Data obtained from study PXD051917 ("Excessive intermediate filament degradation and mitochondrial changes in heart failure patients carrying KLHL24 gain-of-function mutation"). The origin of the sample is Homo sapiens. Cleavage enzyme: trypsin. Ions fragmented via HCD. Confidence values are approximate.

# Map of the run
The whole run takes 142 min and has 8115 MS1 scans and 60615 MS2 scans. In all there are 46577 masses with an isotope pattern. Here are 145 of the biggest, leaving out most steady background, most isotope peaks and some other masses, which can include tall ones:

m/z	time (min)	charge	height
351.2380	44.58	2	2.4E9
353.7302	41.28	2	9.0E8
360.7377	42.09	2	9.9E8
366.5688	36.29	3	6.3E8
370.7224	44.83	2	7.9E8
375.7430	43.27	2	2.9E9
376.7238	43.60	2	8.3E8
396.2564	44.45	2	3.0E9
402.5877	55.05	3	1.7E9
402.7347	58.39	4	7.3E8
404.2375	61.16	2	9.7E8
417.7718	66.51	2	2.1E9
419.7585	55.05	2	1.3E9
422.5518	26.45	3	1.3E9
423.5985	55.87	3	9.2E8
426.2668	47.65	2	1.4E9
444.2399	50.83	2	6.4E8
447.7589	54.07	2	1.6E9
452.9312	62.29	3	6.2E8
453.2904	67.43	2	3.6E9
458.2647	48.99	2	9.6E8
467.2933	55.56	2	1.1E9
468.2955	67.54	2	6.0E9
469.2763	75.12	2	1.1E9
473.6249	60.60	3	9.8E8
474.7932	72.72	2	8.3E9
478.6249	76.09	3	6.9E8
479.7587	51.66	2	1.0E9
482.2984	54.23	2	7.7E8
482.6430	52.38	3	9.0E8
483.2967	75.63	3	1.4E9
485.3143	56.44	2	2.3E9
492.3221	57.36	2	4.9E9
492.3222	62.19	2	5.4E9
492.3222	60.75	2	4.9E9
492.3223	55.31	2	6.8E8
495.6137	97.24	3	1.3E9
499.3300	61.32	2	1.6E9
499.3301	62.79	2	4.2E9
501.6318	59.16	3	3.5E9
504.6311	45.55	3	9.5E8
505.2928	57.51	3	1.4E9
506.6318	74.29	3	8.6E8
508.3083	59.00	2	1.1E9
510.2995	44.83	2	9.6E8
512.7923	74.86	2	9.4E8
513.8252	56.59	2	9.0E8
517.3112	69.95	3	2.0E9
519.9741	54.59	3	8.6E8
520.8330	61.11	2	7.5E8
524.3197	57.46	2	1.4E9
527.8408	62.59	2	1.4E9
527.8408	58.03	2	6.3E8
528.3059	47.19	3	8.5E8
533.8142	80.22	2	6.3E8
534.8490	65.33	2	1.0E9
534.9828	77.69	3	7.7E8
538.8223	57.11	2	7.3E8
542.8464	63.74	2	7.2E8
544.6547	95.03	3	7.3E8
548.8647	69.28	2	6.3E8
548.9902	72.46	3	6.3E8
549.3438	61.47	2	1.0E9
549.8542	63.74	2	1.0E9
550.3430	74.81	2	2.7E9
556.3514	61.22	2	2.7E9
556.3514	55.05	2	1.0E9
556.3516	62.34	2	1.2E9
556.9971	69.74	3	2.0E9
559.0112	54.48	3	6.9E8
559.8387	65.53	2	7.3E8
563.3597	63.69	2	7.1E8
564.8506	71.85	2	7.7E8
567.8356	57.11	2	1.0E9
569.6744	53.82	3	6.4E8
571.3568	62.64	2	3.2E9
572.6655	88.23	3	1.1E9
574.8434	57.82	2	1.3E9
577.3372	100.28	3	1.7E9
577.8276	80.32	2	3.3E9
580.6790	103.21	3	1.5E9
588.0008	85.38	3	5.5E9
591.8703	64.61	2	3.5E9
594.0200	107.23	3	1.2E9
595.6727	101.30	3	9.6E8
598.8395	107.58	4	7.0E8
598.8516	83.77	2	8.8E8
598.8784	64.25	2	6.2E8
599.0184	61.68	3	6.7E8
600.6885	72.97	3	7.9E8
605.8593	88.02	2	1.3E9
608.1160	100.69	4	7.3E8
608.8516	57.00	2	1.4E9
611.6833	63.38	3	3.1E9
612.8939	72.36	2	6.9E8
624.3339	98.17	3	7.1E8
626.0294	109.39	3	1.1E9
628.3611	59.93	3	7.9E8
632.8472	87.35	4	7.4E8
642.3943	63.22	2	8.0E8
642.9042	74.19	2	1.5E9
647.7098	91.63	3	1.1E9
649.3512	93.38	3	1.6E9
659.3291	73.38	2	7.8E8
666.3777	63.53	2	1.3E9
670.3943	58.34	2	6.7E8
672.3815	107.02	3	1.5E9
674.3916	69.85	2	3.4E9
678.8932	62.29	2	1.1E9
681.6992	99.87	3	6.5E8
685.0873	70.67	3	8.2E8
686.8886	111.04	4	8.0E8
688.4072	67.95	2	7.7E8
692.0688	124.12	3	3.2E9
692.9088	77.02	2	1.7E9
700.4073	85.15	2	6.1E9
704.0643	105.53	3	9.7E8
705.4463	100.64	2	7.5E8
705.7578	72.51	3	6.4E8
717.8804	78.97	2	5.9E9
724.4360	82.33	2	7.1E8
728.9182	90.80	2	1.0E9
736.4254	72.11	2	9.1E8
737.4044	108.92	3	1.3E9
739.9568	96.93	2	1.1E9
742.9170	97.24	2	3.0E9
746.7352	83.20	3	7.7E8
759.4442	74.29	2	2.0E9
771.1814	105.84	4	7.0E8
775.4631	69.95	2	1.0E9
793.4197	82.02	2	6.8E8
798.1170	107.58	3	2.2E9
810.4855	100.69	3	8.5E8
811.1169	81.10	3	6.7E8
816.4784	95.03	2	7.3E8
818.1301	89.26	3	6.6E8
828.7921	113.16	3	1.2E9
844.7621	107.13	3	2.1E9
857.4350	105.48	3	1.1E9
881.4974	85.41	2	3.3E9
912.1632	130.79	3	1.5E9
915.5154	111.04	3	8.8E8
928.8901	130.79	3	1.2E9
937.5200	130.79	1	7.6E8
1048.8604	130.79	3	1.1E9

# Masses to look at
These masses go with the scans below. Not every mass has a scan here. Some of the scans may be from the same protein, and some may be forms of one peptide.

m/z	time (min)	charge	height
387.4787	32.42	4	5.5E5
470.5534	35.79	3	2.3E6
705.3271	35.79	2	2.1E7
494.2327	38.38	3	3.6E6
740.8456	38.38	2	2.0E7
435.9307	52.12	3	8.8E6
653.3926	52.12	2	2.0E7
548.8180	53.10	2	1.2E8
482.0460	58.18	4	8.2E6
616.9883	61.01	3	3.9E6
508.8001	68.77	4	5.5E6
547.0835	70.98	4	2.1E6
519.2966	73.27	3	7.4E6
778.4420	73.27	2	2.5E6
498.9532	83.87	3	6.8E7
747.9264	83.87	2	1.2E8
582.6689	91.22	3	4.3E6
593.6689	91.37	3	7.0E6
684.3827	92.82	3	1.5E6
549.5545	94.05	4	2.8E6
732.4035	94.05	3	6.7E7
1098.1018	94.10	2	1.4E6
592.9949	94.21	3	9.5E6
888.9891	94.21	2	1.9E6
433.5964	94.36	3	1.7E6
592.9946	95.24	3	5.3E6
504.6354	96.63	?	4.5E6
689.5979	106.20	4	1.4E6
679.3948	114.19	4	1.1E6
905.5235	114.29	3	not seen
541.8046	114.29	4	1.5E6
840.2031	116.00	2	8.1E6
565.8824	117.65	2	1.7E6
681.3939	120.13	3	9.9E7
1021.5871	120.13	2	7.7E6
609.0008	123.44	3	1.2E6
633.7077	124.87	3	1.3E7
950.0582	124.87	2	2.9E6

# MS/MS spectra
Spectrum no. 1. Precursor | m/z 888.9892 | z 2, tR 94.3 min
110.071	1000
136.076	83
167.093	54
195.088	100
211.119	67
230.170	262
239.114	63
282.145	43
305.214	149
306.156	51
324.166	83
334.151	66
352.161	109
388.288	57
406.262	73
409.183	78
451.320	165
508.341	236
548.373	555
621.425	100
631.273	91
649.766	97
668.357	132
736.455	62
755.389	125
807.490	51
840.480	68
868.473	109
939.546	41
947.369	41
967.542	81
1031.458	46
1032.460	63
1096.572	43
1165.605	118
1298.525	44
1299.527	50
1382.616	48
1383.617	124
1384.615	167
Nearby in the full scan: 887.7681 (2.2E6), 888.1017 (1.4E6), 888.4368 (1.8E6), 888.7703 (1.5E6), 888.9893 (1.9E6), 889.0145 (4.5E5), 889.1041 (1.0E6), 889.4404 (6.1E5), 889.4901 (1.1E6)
ID: [+304.2071]-TFDSIVM[+15.9949]DPK[+304.2071] (confident, 99%)
Protein: Protein disulfide-isomerase A4 (PDIA4, P13667)
Peak identities:
- cleaved tag, 305.214
- b1+, 406.262
- y1+, 451.320
- y2+, 548.373
- b3+, 668.357
- b4+, 755.389
- a5+, 840.480
- b5+, 868.473
- a6+, 939.546
- b6+, 967.542
- b7-H2O+, 1096.572
- b8-CH4SO+, 1165.605

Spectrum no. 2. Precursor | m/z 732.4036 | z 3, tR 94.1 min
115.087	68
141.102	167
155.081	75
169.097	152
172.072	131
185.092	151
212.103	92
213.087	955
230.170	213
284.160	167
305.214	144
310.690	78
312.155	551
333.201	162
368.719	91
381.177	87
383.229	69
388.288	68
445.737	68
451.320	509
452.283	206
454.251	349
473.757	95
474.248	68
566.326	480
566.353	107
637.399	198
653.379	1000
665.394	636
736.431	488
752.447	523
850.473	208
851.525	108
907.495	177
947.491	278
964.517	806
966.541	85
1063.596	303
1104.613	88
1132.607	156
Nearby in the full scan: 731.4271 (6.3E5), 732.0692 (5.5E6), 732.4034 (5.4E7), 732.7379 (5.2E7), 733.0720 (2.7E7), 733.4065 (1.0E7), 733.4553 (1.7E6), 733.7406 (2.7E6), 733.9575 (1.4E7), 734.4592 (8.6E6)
ID: [+304.2071]-FNVANGGPAPDVVSDK[+304.2071] (confident, 99%)
Protein: Phosphoglucomutase-like protein 5 (PGM5, Q15124)
Peak identities:
- PA-CO internal, 141.102
- GP internal, 155.081
- PA internal, 169.097
- NG internal, 172.072
- PD-CO internal, 185.092
- GGP internal, 212.103
- PD internal, 213.087
- cleaved tag, 305.214
- PDV internal, 312.155
- PAPD internal, 381.177
- y1+, 451.320
- b1+, 452.283
- b2+, 566.326
- y2+, 566.353
- a3+, 637.399
- y3+, 653.379
- b3+, 665.394
- b4+, 736.431
- y4+, 752.447
- b5+, 850.473
- b6+, 907.495
- b7-NH3+, 947.491
- b7+, 964.517
- y6+, 966.541
- y7+, 1063.596
- a9+, 1104.613
- b9+, 1132.607

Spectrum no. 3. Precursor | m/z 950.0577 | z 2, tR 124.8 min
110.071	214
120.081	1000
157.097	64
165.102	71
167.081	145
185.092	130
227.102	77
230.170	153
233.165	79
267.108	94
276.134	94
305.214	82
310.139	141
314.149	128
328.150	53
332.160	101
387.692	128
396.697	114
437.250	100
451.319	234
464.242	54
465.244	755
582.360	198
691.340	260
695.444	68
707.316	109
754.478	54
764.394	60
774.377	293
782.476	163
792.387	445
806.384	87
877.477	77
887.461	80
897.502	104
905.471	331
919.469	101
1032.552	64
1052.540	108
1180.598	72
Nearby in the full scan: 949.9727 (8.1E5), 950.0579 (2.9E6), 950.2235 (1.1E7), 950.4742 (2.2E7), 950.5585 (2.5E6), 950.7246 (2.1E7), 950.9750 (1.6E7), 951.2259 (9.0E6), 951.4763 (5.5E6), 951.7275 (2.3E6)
ID: [+304.2071]-DGDDVIIIGVFK[+304.2071] (confident, 99%)
Protein: Protein disulfide-isomerase A4 (PDIA4, P13667)
Peak identities:
- Imm-F, 120.081
- cleaved tag, 305.214
- y1+, 451.319
- b4+, 707.316
- y4+, 754.478
- b5+, 806.384
- b6+, 919.469
- b7+, 1032.552

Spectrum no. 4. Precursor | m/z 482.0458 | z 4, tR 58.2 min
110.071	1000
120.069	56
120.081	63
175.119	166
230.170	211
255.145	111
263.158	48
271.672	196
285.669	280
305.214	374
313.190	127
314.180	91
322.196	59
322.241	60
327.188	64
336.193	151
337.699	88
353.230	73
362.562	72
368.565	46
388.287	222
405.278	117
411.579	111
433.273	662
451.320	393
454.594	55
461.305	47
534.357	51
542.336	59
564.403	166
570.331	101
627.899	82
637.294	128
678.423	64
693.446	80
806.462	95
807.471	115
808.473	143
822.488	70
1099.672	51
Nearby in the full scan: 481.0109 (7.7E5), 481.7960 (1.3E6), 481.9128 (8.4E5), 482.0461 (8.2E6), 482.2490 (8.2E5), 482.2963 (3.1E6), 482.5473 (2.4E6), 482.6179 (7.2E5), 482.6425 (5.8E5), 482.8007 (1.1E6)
ID: [+304.2071]-QHTK[+304.2071]EELK[+304.2071] (confident, 99%)
Protein: Ubiquitin-protein ligase E3A (UBE3A, Q05086)
Peak identities:
- Imm-H, 110.071
- b2++, 285.669
- cleaved tag, 305.214
- b3-H2O++, 327.188
- b3++, 336.193
- b4+++, 368.565
- a1+, 405.278
- b5+++, 411.579
- b1+, 433.273
- y1+, 451.320
- b6+++, 454.594
- TK[+304.2071] internal, 534.357
- a2+, 542.336
- y2+, 564.403
- b2+, 570.331
- y5++, 627.899
- y6++, 678.423
- y3+, 693.446
- y4+, 822.488

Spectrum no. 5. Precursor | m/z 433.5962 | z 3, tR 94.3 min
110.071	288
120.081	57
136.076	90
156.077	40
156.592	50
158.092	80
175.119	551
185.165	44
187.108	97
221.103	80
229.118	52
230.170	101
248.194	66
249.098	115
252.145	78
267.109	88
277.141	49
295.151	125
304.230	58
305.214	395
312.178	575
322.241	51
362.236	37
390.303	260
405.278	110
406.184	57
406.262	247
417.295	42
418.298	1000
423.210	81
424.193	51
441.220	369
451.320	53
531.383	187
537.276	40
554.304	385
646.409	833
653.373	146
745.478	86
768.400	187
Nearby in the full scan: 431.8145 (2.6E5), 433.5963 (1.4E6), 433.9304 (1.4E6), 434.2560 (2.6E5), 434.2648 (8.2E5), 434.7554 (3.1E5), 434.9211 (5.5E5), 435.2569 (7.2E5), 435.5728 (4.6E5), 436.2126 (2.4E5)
ID: [+304.2071]-LIDVIEHR (confident, 99%)
Protein: Golgi-associated kinase 1B (GASK1B, Q6UWH4)
Peak identities:
- Imm-H, 110.071
- y2++, 156.592
- y1-NH3+, 158.092
- y1+, 175.119
- ID internal, 229.118
- EH-H2O internal, 249.098
- EH internal, 267.109
- y2-NH3+, 295.151
- cleaved tag, 305.214
- y2+, 312.178
- a1+, 390.303
- b1+, 418.298
- y3-H2O+, 423.210
- y3-NH3+, 424.193
- y3+, 441.220
- b2+, 531.383
- y4-NH3+, 537.276
- y4+, 554.304
- b3+, 646.409
- y5+, 653.373
- b4+, 745.478
- y6+, 768.400

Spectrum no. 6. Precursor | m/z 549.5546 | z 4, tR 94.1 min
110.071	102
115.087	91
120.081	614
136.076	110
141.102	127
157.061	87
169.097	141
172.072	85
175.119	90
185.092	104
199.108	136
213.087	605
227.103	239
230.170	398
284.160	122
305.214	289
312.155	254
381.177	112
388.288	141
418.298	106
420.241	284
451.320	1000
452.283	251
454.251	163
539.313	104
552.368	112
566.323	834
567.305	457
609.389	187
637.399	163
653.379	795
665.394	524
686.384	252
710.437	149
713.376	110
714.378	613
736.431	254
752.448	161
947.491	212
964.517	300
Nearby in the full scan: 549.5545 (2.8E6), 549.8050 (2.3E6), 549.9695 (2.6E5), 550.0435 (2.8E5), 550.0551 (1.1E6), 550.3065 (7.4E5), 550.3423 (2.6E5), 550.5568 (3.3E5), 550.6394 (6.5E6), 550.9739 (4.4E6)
The same neutral mass as scan 2, in a different charge state and at about the same time. Shared peaks include that scan's b1+, b2+, b3+, b4+, b7+, y1+, y3+ and y4+.
ID: [+304.2071]-FNVANGGPAPDVVSDK[+304.2071] (confident, 99%)
Protein: Phosphoglucomutase-like protein 5 (PGM5, Q15124)
Peak identities:
- Imm-F, 120.081
- PA-CO internal, 141.102
- PA internal, 169.097
- NG internal, 172.072
- PD-CO internal, 185.092
- PD internal, 213.087
- cleaved tag, 305.214
- PDV internal, 312.155
- PAPD internal, 381.177
- y1+, 451.320
- b1+, 452.283
- b2+, 566.323
- a3+, 637.399
- y3+, 653.379
- b3+, 665.394
- b4+, 736.431
- y4+, 752.448
- b7-NH3+, 947.491
- b7+, 964.517

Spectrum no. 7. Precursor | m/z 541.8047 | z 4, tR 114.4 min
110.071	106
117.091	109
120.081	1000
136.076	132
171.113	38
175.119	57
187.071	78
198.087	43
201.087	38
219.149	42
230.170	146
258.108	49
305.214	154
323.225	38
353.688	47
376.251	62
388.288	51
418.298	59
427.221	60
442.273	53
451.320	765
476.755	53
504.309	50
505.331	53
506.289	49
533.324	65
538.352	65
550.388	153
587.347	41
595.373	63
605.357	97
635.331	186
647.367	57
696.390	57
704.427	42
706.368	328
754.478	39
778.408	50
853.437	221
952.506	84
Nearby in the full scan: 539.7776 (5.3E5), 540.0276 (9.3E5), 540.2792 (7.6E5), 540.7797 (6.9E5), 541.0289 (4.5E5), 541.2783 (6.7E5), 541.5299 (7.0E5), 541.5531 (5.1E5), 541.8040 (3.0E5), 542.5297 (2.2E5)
ID: [+304.2071]-SGGEAFVLGEASGFVK[+304.2071] picked at isotope +1 (confident, 99%)
Protein: Sorting nexin-18 (SNX18, Q96RF0)
Peak identities:
- Imm-F, 120.081
- LG internal, 171.113
- GE internal, 187.071
- EA internal, 201.087
- GEA internal, 258.108
- cleaved tag, 305.214
- y1+, 451.320
- b3+, 506.289
- y2+, 550.388
- b4+, 635.331
- y10-NH3++, 647.367
- b5+, 706.368
- y4+, 754.478
- b6+, 853.437
- b7+, 952.506

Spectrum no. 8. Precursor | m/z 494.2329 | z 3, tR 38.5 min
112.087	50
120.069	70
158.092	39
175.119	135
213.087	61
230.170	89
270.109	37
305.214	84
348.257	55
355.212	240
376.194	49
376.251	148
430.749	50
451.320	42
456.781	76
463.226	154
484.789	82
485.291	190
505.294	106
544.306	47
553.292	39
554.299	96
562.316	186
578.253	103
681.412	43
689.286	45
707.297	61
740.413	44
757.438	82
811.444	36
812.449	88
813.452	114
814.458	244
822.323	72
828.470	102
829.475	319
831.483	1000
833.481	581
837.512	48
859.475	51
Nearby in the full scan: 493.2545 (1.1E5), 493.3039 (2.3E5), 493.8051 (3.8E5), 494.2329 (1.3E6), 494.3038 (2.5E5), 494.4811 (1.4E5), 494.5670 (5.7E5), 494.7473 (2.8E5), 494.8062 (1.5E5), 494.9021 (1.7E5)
ID: [+304.2071]-AEGPDEDSSNR (confident, 99%)
Protein: Protein disulfide-isomerase A4 (PDIA4, P13667)
Peak identities:
- Imm-R-NH3, 112.087
- y1-NH3+, 158.092
- y1+, 175.119
- GPD internal, 270.109
- cleaved tag, 305.214
- a1+, 348.257
- y3+, 376.194
- b1+, 376.251
- y4+, 463.226
- b2+, 505.294
- b3-H2O+, 544.306
- b3+, 562.316
- y5+, 578.253
- y6-H2O+, 689.286
- y6+, 707.297
- y7+, 822.323

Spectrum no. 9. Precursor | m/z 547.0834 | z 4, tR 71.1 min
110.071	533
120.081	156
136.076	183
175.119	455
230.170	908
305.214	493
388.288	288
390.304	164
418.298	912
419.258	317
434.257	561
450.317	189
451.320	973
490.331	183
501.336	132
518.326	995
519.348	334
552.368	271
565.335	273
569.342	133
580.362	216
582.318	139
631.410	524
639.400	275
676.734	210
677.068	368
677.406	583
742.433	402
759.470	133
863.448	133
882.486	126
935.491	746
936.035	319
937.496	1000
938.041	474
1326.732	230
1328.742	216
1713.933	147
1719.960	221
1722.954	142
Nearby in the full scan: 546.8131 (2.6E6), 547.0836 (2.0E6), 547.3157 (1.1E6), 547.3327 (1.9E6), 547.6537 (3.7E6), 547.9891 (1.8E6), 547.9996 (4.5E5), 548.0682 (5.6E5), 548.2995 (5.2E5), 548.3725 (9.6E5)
ID: [+304.2071]-K[+304.2071]AEEAVNEVK[+304.2071]R (possible, 60%)
Protein: Protein CBFA2T3 (CBFA2T3, O75081) (or a close relative), if the peptide is right
Peak identities:
- y1+, 175.119
- cleaved tag, 305.214
- b5++, 569.342

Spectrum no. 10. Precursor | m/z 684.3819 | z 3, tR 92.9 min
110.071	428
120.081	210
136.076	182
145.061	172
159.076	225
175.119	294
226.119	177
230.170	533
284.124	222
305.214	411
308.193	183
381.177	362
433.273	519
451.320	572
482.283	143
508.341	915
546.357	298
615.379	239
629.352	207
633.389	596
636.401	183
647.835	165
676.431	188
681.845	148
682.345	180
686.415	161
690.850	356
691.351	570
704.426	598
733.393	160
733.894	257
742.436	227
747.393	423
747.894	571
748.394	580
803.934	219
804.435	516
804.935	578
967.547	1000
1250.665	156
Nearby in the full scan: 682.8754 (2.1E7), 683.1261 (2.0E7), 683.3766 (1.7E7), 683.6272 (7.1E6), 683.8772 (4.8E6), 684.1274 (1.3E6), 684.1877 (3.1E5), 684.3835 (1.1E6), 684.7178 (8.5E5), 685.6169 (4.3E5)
ID: [+304.2071]-QLSAPPADPQLFHVAR (confident, 99%)
Protein: Isoform 3 of Cysteine--tRNA ligase, cytoplasmic (CARS1, P49589-3)
Peak identities:
- Imm-H, 110.071
- Imm-F, 120.081
- y1+, 175.119
- PAD internal, 284.124
- cleaved tag, 305.214
- PPAD internal, 381.177
- b1+, 433.273
- y4+, 482.283
- b2+, 546.357
- b3-H2O+, 615.379
- y5+, 629.352
- b3+, 633.389
- a4+, 676.431
- b4-H2O+, 686.415
- b4+, 704.426
- y6+, 742.436
- y8+, 967.547
- y11+, 1250.665

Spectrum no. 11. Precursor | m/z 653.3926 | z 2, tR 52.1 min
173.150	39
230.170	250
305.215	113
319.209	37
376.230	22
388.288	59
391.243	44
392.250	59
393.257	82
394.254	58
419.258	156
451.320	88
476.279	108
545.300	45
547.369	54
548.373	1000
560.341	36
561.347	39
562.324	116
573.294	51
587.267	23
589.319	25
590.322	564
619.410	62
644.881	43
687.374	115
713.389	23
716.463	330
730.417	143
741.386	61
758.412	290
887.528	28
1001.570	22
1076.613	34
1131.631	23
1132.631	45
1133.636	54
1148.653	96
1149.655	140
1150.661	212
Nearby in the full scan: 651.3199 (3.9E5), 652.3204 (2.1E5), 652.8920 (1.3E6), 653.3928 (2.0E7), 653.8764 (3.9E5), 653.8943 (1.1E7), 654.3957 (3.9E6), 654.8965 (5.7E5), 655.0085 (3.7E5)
ID: [+304.2071]-NGNPAPK[+304.2071] (confident, 99%)
Protein: Basal cell adhesion molecule (BCAM, P50895)
Peak identities:
- cleaved tag, 305.215
- b1+, 419.258
- y1+, 451.320
- b2+, 476.279
- y2+, 548.373
- a3+, 562.324
- b3-NH3+, 573.294
- b3+, 590.322
- y3+, 619.410
- p-NH3++, 644.881
- b4+, 687.374
- y4+, 716.463
- a5+, 730.417
- b5-NH3+, 741.386
- b5+, 758.412
- y6+, 887.528

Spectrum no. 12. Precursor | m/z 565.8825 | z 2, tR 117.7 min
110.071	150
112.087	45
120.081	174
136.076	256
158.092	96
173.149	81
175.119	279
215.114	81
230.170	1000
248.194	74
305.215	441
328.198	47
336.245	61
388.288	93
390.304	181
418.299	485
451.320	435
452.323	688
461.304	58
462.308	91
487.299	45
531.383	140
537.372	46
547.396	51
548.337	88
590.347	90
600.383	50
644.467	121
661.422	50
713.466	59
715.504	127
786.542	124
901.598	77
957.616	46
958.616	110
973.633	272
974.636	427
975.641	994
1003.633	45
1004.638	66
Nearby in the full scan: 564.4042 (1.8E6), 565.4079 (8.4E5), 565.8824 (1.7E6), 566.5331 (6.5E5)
ID: [+304.2071]-LLLAALGR (confident, 99%)
Protein: DNA-directed RNA polymerase II subunit RPB2 (POLR2B, P30876)
Peak identities:
- Imm-R-NH3, 112.087
- y1-NH3+, 158.092
- y1+, 175.119
- y2-NH3+, 215.114
- cleaved tag, 305.215
- y3-NH3+, 328.198
- a1+, 390.304
- b1+, 418.299
- y5+, 487.299
- b2+, 531.383
- y6+, 600.383
- b3+, 644.467
- y7+, 713.466
- b4+, 715.504
- b5+, 786.542

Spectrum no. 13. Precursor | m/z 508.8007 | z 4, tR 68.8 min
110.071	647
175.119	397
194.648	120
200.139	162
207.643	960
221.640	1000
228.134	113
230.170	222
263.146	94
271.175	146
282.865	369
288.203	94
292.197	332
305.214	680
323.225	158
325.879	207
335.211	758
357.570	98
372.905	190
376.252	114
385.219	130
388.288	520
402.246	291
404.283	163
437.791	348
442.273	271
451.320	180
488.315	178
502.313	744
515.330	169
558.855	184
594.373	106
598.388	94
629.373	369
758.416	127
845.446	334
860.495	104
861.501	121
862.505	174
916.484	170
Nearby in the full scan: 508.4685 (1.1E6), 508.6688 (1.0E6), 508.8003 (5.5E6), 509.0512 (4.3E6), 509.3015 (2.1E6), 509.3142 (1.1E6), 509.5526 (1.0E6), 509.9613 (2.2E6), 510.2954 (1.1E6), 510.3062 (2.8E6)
ID: [+304.2071]-HK[+304.2071]ELASENINLR (confident, 99%)
Protein: Pleckstrin homology-like domain family B member 2 (PHLDB2, Q86SQ0)
Peak identities:
- Imm-H, 110.071
- y1+, 175.119
- NI-CO internal, 200.139
- b1++, 221.640
- NI internal, 228.134
- y2-NH3+, 271.175
- y2+, 288.203
- b2+++, 292.197
- cleaved tag, 305.214
- b3+++, 335.211
- b4+++, 372.905
- y3-NH3+, 385.219
- y3+, 402.246
- b2++, 437.791
- b1+, 442.273
- b3++, 502.313
- y4+, 515.330
- b4++, 558.855
- b5++, 594.373
- y5+, 629.373
- y6+, 758.416
- y7+, 845.446
- y8+, 916.484

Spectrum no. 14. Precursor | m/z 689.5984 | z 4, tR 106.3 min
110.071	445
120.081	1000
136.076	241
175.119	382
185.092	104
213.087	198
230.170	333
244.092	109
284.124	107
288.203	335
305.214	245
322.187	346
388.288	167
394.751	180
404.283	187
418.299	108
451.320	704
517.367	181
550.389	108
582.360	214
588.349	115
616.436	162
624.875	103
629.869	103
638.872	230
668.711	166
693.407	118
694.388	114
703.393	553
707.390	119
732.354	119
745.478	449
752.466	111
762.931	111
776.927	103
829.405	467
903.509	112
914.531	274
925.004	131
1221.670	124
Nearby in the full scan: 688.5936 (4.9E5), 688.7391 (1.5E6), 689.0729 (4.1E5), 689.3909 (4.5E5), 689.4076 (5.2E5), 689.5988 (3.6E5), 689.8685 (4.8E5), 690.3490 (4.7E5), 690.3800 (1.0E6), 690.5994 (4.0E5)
ID: no reliable match

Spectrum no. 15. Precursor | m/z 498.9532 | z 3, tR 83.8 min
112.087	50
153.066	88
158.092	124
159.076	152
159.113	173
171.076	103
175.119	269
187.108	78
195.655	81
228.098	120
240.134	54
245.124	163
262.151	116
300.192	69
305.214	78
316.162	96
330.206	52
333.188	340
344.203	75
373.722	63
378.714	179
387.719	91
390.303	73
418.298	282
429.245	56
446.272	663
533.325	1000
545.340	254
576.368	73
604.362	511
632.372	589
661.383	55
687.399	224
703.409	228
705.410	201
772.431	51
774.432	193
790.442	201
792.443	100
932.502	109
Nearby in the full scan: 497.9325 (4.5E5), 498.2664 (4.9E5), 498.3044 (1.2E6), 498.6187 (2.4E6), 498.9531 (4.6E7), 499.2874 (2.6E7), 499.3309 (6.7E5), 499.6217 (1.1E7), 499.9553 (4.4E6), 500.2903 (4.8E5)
ID: [+304.2071]-IDATSASVLASR (confident, 99%)
Protein: Protein disulfide-isomerase A4 (PDIA4, P13667)
Peak identities:
- Imm-R-NH3, 112.087
- y1-NH3+, 158.092
- SA internal, 159.076
- SV-CO internal, 159.113
- y1+, 175.119
- SV internal, 187.108
- y2-NH3+, 245.124
- y2+, 262.151
- SVL internal, 300.192
- cleaved tag, 305.214
- y3-NH3+, 316.162
- y3+, 333.188
- a1+, 390.303
- b1+, 418.298
- y4-NH3+, 429.245
- y4+, 446.272
- b2+, 533.325
- y5+, 545.340
- a3+, 576.368
- b3+, 604.362
- y6+, 632.372
- b4-H2O+, 687.399
- y7+, 703.409
- b4+, 705.410
- y8-H2O+, 772.431
- b5-H2O+, 774.432
- y8+, 790.442
- b5+, 792.443
- b7-H2O+, 932.502

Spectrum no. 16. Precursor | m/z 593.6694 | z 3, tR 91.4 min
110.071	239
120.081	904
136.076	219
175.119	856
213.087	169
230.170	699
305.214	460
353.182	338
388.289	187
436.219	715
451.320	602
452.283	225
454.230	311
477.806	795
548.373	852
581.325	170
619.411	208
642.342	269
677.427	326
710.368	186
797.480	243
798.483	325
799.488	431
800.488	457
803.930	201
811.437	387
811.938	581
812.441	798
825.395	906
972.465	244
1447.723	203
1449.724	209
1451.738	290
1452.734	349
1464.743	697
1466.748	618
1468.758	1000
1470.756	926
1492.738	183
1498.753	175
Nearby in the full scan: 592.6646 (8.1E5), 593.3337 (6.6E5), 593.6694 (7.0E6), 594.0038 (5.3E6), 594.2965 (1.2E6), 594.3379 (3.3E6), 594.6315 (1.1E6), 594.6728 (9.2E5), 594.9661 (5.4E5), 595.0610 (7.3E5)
ID: [+304.2071]-FEEDFISK[+304.2071]R (confident, 99%)
Protein: Sorting nexin-18 (SNX18, Q96RF0)
Peak identities:
- Imm-F, 120.081
- y1+, 175.119
- cleaved tag, 305.214
- b1+, 452.283
- y5++, 477.806
- b2+, 581.325
- y3-NH3+, 677.427
- b3+, 710.368
- b4+, 825.395
- b5+, 972.465

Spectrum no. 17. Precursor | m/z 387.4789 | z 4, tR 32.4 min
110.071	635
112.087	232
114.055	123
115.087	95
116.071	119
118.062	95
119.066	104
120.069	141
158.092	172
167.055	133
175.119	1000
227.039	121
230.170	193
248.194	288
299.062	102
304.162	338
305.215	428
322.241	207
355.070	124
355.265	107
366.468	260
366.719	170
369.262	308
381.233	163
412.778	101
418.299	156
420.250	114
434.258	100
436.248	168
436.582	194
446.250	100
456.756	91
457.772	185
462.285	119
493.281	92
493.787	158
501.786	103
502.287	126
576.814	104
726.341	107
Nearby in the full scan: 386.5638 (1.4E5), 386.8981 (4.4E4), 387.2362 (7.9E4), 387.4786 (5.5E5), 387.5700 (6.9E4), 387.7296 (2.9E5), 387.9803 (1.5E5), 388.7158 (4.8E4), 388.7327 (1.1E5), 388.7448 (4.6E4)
ID: none found

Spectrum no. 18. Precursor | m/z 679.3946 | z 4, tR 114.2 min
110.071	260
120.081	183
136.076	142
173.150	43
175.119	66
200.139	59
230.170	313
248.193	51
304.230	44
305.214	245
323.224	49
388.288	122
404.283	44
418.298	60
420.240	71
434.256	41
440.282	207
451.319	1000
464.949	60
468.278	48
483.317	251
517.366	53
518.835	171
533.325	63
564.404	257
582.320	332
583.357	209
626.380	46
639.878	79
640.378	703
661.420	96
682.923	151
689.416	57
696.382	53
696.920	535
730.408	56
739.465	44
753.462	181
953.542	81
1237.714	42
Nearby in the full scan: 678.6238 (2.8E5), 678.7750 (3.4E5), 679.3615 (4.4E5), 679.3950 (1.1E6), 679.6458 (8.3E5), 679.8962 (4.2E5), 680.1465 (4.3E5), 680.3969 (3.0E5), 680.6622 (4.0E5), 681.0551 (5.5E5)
ID: [+304.2071]-DLK[+304.2071]AENLLLDGDMNIK[+304.2071] (confident, 99%)
Protein: Serine/threonine-protein kinase MARK1 (MARK1, Q9P0L2)
Peak identities:
- cleaved tag, 305.214
- b1+, 420.240
- y1+, 451.319
- b3++, 483.317
- b4++, 518.835
- b2+, 533.325
- y2+, 564.404
- b5++, 583.357
- b6++, 640.378
- y3-NH3+, 661.420
- b7++, 696.920
- b8++, 753.462
- b12++, 953.542

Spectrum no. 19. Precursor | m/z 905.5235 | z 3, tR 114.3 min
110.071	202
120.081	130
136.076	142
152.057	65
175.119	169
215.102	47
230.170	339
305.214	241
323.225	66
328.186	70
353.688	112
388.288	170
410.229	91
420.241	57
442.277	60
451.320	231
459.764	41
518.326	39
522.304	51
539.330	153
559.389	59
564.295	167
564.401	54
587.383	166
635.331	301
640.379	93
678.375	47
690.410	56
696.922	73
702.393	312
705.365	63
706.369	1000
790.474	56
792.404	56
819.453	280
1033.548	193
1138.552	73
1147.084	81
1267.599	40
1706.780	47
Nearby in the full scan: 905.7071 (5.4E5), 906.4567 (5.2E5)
The same neutral mass as scan 18, at another charge and at about the same time. Recurring here: that scan's b1+, b6++, b7++, y1+ and y2+.
ID: [+304.2071]-DLK[+304.2071]AENLLLDGDMNIK[+304.2071] (probable, 90%)
Protein: Serine/threonine-protein kinase MARK1 (MARK1, Q9P0L2)
Peak identities:
- cleaved tag, 305.214
- b1+, 420.241
- y1+, 451.320
- y2+, 564.401
- b6++, 640.379
- b7++, 696.922

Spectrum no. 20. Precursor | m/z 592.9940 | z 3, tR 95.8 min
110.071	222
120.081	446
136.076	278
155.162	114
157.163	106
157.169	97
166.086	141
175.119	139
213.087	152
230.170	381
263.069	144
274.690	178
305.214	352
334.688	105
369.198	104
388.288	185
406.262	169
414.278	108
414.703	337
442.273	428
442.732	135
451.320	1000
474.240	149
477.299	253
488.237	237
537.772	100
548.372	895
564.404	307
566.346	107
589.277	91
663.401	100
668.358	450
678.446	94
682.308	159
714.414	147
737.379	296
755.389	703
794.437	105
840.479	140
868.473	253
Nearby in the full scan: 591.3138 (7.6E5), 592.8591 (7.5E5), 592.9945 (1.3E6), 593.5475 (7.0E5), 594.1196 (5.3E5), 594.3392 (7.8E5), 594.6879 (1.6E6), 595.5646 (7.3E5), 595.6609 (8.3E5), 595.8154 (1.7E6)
Same neutral mass as scan 1, in a different charge state, but 2 min later. The peaks in common include that scan's b1+, b3+, b4+, b5+, y1+ and y2+.
ID: [+304.2071]-TFDSIVM[+15.9949]DPK[+304.2071] (confident, 99%)
Protein: Protein disulfide-isomerase A4 (PDIA4, P13667)
Peak identities:
- Imm-F, 120.081
- DP internal, 213.087
- M[+15.9949]D internal, 263.069
- y2++, 274.690
- cleaved tag, 305.214
- b1+, 406.262
- y1+, 451.320
- y2+, 548.372
- y3+, 663.401
- b3+, 668.358
- b4-H2O+, 737.379
- b4+, 755.389
- a5+, 840.479
- b5+, 868.473

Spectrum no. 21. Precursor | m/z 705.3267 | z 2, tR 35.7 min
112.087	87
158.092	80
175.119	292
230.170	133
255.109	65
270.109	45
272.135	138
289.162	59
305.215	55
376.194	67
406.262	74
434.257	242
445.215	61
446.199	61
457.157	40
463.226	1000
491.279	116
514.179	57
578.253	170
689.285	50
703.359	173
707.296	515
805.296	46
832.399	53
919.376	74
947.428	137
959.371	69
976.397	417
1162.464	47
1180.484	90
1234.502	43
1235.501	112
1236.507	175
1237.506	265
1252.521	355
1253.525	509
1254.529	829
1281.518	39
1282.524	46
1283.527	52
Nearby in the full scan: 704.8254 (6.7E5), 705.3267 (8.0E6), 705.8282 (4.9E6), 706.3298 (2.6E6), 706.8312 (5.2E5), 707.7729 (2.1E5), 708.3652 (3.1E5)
Compared with scan 8, the neutral mass is about 71.04 Da lighter. Recurring here: that scan's y1+, y3+, y4+, y5+ and y6+. Shifted by that mass: scan 8's b2+ to 434.257 (b1+ here), b3+ to 491.279 (b2+ here).
ID: [+304.2071]-EGPDEDSSNR (confident, 99%)
Protein: Protein disulfide-isomerase A4 (PDIA4, P13667)
Peak identities:
- Imm-R-NH3, 112.087
- y1-NH3+, 158.092
- y1+, 175.119
- GPD internal, 270.109
- y2-NH3+, 272.135
- y2+, 289.162
- cleaved tag, 305.215
- y3+, 376.194
- a1+, 406.262
- b1+, 434.257
- y4-H2O+, 445.215
- y4-NH3+, 446.199
- PDED internal, 457.157
- y4+, 463.226
- b2+, 491.279
- y5+, 578.253
- y6-H2O+, 689.285
- b4+, 703.359
- y6+, 707.296
- y7-NH3+, 805.296
- b5+, 832.399
- y8+, 919.376
- b6+, 947.428
- y9-NH3+, 959.371
- y9+, 976.397

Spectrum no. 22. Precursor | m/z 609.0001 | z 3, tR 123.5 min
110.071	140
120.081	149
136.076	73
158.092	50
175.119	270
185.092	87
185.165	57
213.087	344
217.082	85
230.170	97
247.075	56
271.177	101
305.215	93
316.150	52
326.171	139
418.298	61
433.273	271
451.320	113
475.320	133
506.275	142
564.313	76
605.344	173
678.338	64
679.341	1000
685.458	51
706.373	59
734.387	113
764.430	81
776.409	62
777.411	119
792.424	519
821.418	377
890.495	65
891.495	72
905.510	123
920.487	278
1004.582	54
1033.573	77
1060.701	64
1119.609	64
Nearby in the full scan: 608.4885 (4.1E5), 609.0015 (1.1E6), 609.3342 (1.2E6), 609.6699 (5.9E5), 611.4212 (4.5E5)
ID: [+304.2071]-QMDIIVSEVSMIR (confident, 99%)
Protein: DNA-directed RNA polymerase II subunit RPB2 (POLR2B, P30876)
Peak identities:
- y1-NH3+, 158.092
- y1+, 175.119
- SE internal, 217.082
- MD internal, 247.075
- y2-NH3+, 271.177
- cleaved tag, 305.215
- VSE internal, 316.150
- b1+, 433.273
- y4+, 506.275
- b2+, 564.313
- y5+, 605.344
- b3+, 679.341
- y6+, 734.387
- a4+, 764.430
- b4+, 792.424
- y7+, 821.418
- b5+, 905.510
- y8+, 920.487
- b6+, 1004.582
- y9+, 1033.573

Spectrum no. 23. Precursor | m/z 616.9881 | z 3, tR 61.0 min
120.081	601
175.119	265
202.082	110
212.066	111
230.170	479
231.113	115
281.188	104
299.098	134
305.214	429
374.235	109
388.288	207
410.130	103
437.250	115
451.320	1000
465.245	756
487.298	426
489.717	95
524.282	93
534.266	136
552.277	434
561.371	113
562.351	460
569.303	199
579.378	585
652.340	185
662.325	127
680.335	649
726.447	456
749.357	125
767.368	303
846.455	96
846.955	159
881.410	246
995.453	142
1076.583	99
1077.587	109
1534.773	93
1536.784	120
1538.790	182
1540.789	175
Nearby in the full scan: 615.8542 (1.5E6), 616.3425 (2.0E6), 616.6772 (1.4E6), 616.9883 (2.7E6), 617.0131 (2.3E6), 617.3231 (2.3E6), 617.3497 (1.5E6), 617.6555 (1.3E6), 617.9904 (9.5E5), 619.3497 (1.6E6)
ID: [+304.2071]-C[+57.0215]SQSNNQFQK[+304.2071] (confident, 99%)
Protein: Active breakpoint cluster region-related protein (ABR, Q12979)
Peak identities:
- Imm-F, 120.081
- SN internal, 202.082
- cleaved tag, 305.214
- a1+, 437.250
- y1+, 451.320
- b1+, 465.245
- a2+, 524.282
- b2-H2O+, 534.266
- b2+, 552.277
- y2-H2O+, 561.371
- y2-NH3+, 562.351
- y2+, 579.378
- a3+, 652.340
- b3-H2O+, 662.325
- b3+, 680.335
- y3+, 726.447
- b4-H2O+, 749.357
- b4+, 767.368
- b5+, 881.410
- b6+, 995.453

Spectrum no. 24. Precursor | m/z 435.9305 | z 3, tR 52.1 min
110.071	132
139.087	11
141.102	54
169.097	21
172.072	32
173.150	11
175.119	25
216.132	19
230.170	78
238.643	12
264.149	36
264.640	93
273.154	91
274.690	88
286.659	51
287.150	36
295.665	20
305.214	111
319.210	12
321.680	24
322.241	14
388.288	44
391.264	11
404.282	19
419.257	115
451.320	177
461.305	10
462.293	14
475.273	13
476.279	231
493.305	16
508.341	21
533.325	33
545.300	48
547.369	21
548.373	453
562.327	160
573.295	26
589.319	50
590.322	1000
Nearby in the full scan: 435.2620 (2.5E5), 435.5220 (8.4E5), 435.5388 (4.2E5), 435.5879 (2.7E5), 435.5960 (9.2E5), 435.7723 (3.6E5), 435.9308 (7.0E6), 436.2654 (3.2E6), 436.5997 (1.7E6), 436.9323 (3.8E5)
The same neutral mass as scan 11, at another charge and at about the same time. Shared peaks include scan 11's b1+, b2+, b3+, y1+ and y2+.
ID: [+304.2071]-NGNPAPK[+304.2071] (confident, 99%)
Protein: Basal cell adhesion molecule (BCAM, P50895)
Peak identities:
- PA-CO internal, 141.102
- PA internal, 169.097
- GN internal, 172.072
- y2++, 274.690
- cleaved tag, 305.214
- a1+, 391.264
- b1+, 419.257
- y1+, 451.320
- b2+, 476.279
- y2+, 548.373
- a3+, 562.327
- b3-NH3+, 573.295
- b3+, 590.322

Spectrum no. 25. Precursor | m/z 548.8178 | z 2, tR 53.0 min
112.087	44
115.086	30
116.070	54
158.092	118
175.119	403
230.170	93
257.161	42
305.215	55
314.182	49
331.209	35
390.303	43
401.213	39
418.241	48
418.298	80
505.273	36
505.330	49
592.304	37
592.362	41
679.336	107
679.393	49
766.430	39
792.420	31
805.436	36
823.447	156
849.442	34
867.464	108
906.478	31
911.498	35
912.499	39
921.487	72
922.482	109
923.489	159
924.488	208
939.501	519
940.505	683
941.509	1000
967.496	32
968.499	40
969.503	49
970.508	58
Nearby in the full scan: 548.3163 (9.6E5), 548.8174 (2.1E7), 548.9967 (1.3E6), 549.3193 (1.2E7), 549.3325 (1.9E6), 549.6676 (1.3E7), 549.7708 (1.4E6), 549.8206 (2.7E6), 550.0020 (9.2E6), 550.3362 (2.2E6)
ID: [+304.2071]-LSSSSGVR (confident, 99%)
Protein: Phosphoglucomutase-like protein 5 (PGM5, Q15124)
Peak identities:
- Imm-R-NH3, 112.087
- y1-NH3+, 158.092
- y1+, 175.119
- y2-NH3+, 257.161
- cleaved tag, 305.215
- y3-NH3+, 314.182
- y3+, 331.209
- a1+, 390.303
- y4-NH3+, 401.213
- y4+, 418.241
- b1+, 418.298
- y5+, 505.273
- b2+, 505.330
- y6+, 592.304
- b3+, 592.362
- y7+, 679.336
- b4+, 679.393
- b5+, 766.430
- b6-H2O+, 805.436
- b6+, 823.447

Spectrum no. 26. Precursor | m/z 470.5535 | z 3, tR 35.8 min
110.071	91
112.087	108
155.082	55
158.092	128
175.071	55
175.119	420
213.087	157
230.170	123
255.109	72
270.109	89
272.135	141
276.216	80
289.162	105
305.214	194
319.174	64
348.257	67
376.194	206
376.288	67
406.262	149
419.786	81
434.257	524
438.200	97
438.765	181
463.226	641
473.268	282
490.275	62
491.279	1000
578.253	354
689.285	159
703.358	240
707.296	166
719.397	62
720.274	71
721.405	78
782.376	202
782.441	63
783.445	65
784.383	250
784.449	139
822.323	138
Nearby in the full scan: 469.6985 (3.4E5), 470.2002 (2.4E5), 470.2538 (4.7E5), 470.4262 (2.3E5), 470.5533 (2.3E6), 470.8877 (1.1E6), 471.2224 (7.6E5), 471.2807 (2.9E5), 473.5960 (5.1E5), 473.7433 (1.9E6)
The same neutral mass as scan 21, at another charge and at about the same time. Recurring here: that scan's b2+, b4+, y1+, y2+, y3+, y4+, y5+ and y6+.
ID: [+304.2071]-EGPDEDSSNR (confident, 99%)
Protein: Protein disulfide-isomerase A4 (PDIA4, P13667)
Peak identities:
- Imm-R-NH3, 112.087
- GP internal, 155.082
- y1-NH3+, 158.092
- SS internal, 175.071
- y1+, 175.119
- PD internal, 213.087
- GPD internal, 270.109
- y2-NH3+, 272.135
- y2+, 289.162
- cleaved tag, 305.214
- y3+, 376.194
- a1+, 406.262
- b1+, 434.257
- y4+, 463.226
- b2-H2O+, 473.268
- b2+, 491.279
- y5+, 578.253
- y6-H2O+, 689.285
- b4+, 703.358
- y6+, 707.296
- y7+, 822.323

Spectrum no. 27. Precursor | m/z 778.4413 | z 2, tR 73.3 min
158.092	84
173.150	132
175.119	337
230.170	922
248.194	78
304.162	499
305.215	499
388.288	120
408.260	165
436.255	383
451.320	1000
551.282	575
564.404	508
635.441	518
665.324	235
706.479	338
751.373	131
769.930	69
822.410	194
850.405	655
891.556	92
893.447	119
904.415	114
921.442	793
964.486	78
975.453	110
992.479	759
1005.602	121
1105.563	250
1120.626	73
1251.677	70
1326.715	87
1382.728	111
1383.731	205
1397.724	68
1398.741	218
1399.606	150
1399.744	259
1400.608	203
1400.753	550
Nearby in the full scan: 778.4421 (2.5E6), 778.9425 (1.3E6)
ID: [+304.2071]-MDNNAAAIK[+304.2071] (confident, 99%)
Protein: Ubiquitin-protein ligase E3A (UBE3A, Q05086)
Peak identities:
- cleaved tag, 305.215
- a1+, 408.260
- b1+, 436.255
- y1+, 451.320
- b2+, 551.282
- y2+, 564.404
- y3+, 635.441
- b3+, 665.324
- y4+, 706.479
- p-NH3++, 769.930
- a5+, 822.410
- b5+, 850.405
- y6+, 891.556
- a6+, 893.447
- b6-NH3+, 904.415
- b6+, 921.442
- a7+, 964.486
- b7-NH3+, 975.453
- b7+, 992.479
- y7+, 1005.602
- b8+, 1105.563
- y8+, 1120.626

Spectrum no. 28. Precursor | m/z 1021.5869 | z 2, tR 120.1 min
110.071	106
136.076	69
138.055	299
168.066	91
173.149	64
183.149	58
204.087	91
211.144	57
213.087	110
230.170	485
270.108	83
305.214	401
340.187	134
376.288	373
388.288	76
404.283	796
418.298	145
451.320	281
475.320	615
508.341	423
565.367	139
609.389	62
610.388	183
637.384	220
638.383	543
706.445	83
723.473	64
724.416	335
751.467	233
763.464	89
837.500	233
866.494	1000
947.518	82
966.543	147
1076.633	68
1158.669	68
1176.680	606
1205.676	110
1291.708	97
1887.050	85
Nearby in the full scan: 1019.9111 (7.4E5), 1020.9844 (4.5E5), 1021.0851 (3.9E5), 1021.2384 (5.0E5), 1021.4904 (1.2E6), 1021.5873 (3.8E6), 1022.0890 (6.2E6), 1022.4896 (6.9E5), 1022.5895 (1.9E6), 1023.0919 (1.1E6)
ID: [+304.2071]-VAYLDPLELSEGK[+304.2071] (confident, 99%)
Protein: Basal cell adhesion molecule (BCAM, P50895)
Peak identities:
- Imm-Y, 136.076
- PL-CO internal, 183.149
- PL internal, 211.144
- DP internal, 213.087
- cleaved tag, 305.214
- PLE internal, 340.187
- a1+, 376.288
- b1+, 404.283
- y1+, 451.320
- b2+, 475.320
- y2+, 508.341
- a3+, 610.388
- y3+, 637.384
- b3+, 638.383
- a4+, 723.473
- y4+, 724.416
- b4+, 751.467
- y5+, 837.500
- b5+, 866.494
- y6+, 966.543
- b7+, 1076.633
- y8-H2O+, 1158.669
- y8+, 1176.680
- b8+, 1205.676
- y9+, 1291.708

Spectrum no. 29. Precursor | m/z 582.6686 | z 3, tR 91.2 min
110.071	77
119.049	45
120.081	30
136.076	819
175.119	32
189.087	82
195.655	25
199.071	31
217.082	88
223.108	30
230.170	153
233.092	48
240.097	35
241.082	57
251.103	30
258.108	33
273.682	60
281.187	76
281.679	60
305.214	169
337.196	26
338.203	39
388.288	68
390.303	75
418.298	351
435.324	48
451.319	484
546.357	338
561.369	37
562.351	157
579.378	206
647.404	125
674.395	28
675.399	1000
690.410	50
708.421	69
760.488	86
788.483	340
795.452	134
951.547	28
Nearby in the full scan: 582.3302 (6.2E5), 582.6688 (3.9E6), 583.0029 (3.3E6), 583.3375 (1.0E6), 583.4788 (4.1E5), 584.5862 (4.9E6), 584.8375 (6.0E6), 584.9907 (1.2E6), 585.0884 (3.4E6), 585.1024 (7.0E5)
ID: [+304.2071]-LQELYSEQK[+304.2071] (confident, 99%)
Protein: Pleckstrin homology-like domain family B member 2 (PHLDB2, Q86SQ0)
Peak identities:
- Imm-Y, 136.076
- SE-CO internal, 189.087
- SE-H2O internal, 199.071
- SE internal, 217.082
- YS-CO internal, 223.108
- YS-H2O internal, 233.092
- QE-H2O internal, 240.097
- YS internal, 251.103
- QE internal, 258.108
- y2-NH3++, 281.679
- cleaved tag, 305.214
- a1+, 390.303
- b1+, 418.298
- y1+, 451.319
- b2+, 546.357
- y2-H2O+, 561.369
- y2-NH3+, 562.351
- y2+, 579.378
- a3+, 647.404
- b3+, 675.399
- y3-H2O+, 690.410
- y3+, 708.421
- a4+, 760.488
- b4+, 788.483
- y4+, 795.452
- b5+, 951.547

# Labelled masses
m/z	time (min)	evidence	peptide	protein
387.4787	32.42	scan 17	unassigned	-
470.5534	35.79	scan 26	[+304.2071]-EGPDEDSSNR	PDIA4
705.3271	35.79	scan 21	[+304.2071]-EGPDEDSSNR	PDIA4
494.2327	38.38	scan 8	[+304.2071]-AEGPDEDSSNR	PDIA4
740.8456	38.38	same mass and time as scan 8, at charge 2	[+304.2071]-AEGPDEDSSNR	PDIA4
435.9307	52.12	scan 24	[+304.2071]-NGNPAPK[+304.2071]	BCAM
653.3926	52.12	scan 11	[+304.2071]-NGNPAPK[+304.2071]	BCAM
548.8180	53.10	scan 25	[+304.2071]-LSSSSGVR	PGM5
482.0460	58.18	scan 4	[+304.2071]-QHTK[+304.2071]EELK[+304.2071]	UBE3A
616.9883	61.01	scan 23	[+304.2071]-C[+57.0215]SQSNNQFQK[+304.2071]	ABR
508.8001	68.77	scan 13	[+304.2071]-HK[+304.2071]ELASENINLR	PHLDB2
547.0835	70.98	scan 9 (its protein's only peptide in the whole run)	[+304.2071]-K[+304.2071]AEEAVNEVK[+304.2071]R (uncertain)	CBFA2T3 (or a close relative), if the peptide is right (rests on one peptide)
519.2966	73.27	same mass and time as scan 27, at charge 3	[+304.2071]-MDNNAAAIK[+304.2071]	UBE3A
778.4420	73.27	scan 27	[+304.2071]-MDNNAAAIK[+304.2071]	UBE3A
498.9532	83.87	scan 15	[+304.2071]-IDATSASVLASR	PDIA4
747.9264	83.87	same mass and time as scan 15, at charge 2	[+304.2071]-IDATSASVLASR	PDIA4
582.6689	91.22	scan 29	[+304.2071]-LQELYSEQK[+304.2071]	PHLDB2
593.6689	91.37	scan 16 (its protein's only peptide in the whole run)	[+304.2071]-FEEDFISK[+304.2071]R	SNX18 (rests on one peptide)
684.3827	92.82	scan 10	[+304.2071]-QLSAPPADPQLFHVAR	CARS1
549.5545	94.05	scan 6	[+304.2071]-FNVANGGPAPDVVSDK[+304.2071]	PGM5
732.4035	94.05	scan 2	[+304.2071]-FNVANGGPAPDVVSDK[+304.2071]	PGM5
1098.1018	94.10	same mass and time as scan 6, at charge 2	[+304.2071]-FNVANGGPAPDVVSDK[+304.2071]	PGM5
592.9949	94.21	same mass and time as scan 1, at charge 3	[+304.2071]-TFDSIVM[+15.9949]DPK[+304.2071]	PDIA4
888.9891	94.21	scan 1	[+304.2071]-TFDSIVM[+15.9949]DPK[+304.2071]	PDIA4
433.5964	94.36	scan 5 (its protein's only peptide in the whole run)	[+304.2071]-LIDVIEHR	GASK1B (rests on one peptide)
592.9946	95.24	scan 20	[+304.2071]-TFDSIVM[+15.9949]DPK[+304.2071]	PDIA4
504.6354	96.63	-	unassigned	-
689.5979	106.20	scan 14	unassigned	-
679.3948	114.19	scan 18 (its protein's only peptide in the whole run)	[+304.2071]-DLK[+304.2071]AENLLLDGDMNIK[+304.2071]	MARK1 (rests on one peptide)
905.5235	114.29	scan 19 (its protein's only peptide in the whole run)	[+304.2071]-DLK[+304.2071]AENLLLDGDMNIK[+304.2071]	MARK1 (rests on one peptide)
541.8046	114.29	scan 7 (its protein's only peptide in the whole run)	[+304.2071]-SGGEAFVLGEASGFVK[+304.2071] picked at isotope +1	SNX18 (rests on one peptide)
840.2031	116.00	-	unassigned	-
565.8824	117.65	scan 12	[+304.2071]-LLLAALGR	POLR2B
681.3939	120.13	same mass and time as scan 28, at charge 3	[+304.2071]-VAYLDPLELSEGK[+304.2071]	BCAM
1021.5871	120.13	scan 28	[+304.2071]-VAYLDPLELSEGK[+304.2071]	BCAM
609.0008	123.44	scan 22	[+304.2071]-QMDIIVSEVSMIR	POLR2B
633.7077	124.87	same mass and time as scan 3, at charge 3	[+304.2071]-DGDDVIIIGVFK[+304.2071]	PDIA4
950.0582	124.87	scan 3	[+304.2071]-DGDDVIIIGVFK[+304.2071]	PDIA4

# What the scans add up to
- Scans 1, 3, 8, 15, 20, 21 and 26: 5 peptides of Protein disulfide-isomerase A4 (PDIA4, P13667). These scans cover residues 24-34, 120-131, 302-313 and 534-543 of its 645 residues.
- Scans 2, 6 and 25: 2 peptides of Phosphoglucomutase-like protein 5 (PGM5, Q15124). These scans cover residues 136-151 and 509-516 of its 567 residues.
- Scans 4 and 27: 2 peptides of Ubiquitin-protein ligase E3A (UBE3A, Q05086). These scans cover residues 63-71 and 172-179 of its 875 residues.
- Scans 7 and 16: 2 peptides of Sorting nexin-18 (SNX18, Q96RF0). These scans cover residues 238-253 and 344-352 of its 628 residues.
- Scans 11, 24 and 28: 2 peptides of Basal cell adhesion molecule (BCAM, P50895). These scans cover residues 176-182 and 358-370 of its 628 residues.
- Scans 12 and 22: 2 peptides of DNA-directed RNA polymerase II subunit RPB2 (POLR2B, P30876). These scans cover residues 372-379 and 593-605 of its 1174 residues.
- Scans 13 and 29: 2 peptides of Pleckstrin homology-like domain family B member 2 (PHLDB2, Q86SQ0). These scans cover residues 226-237 and 682-690 of its 1253 residues.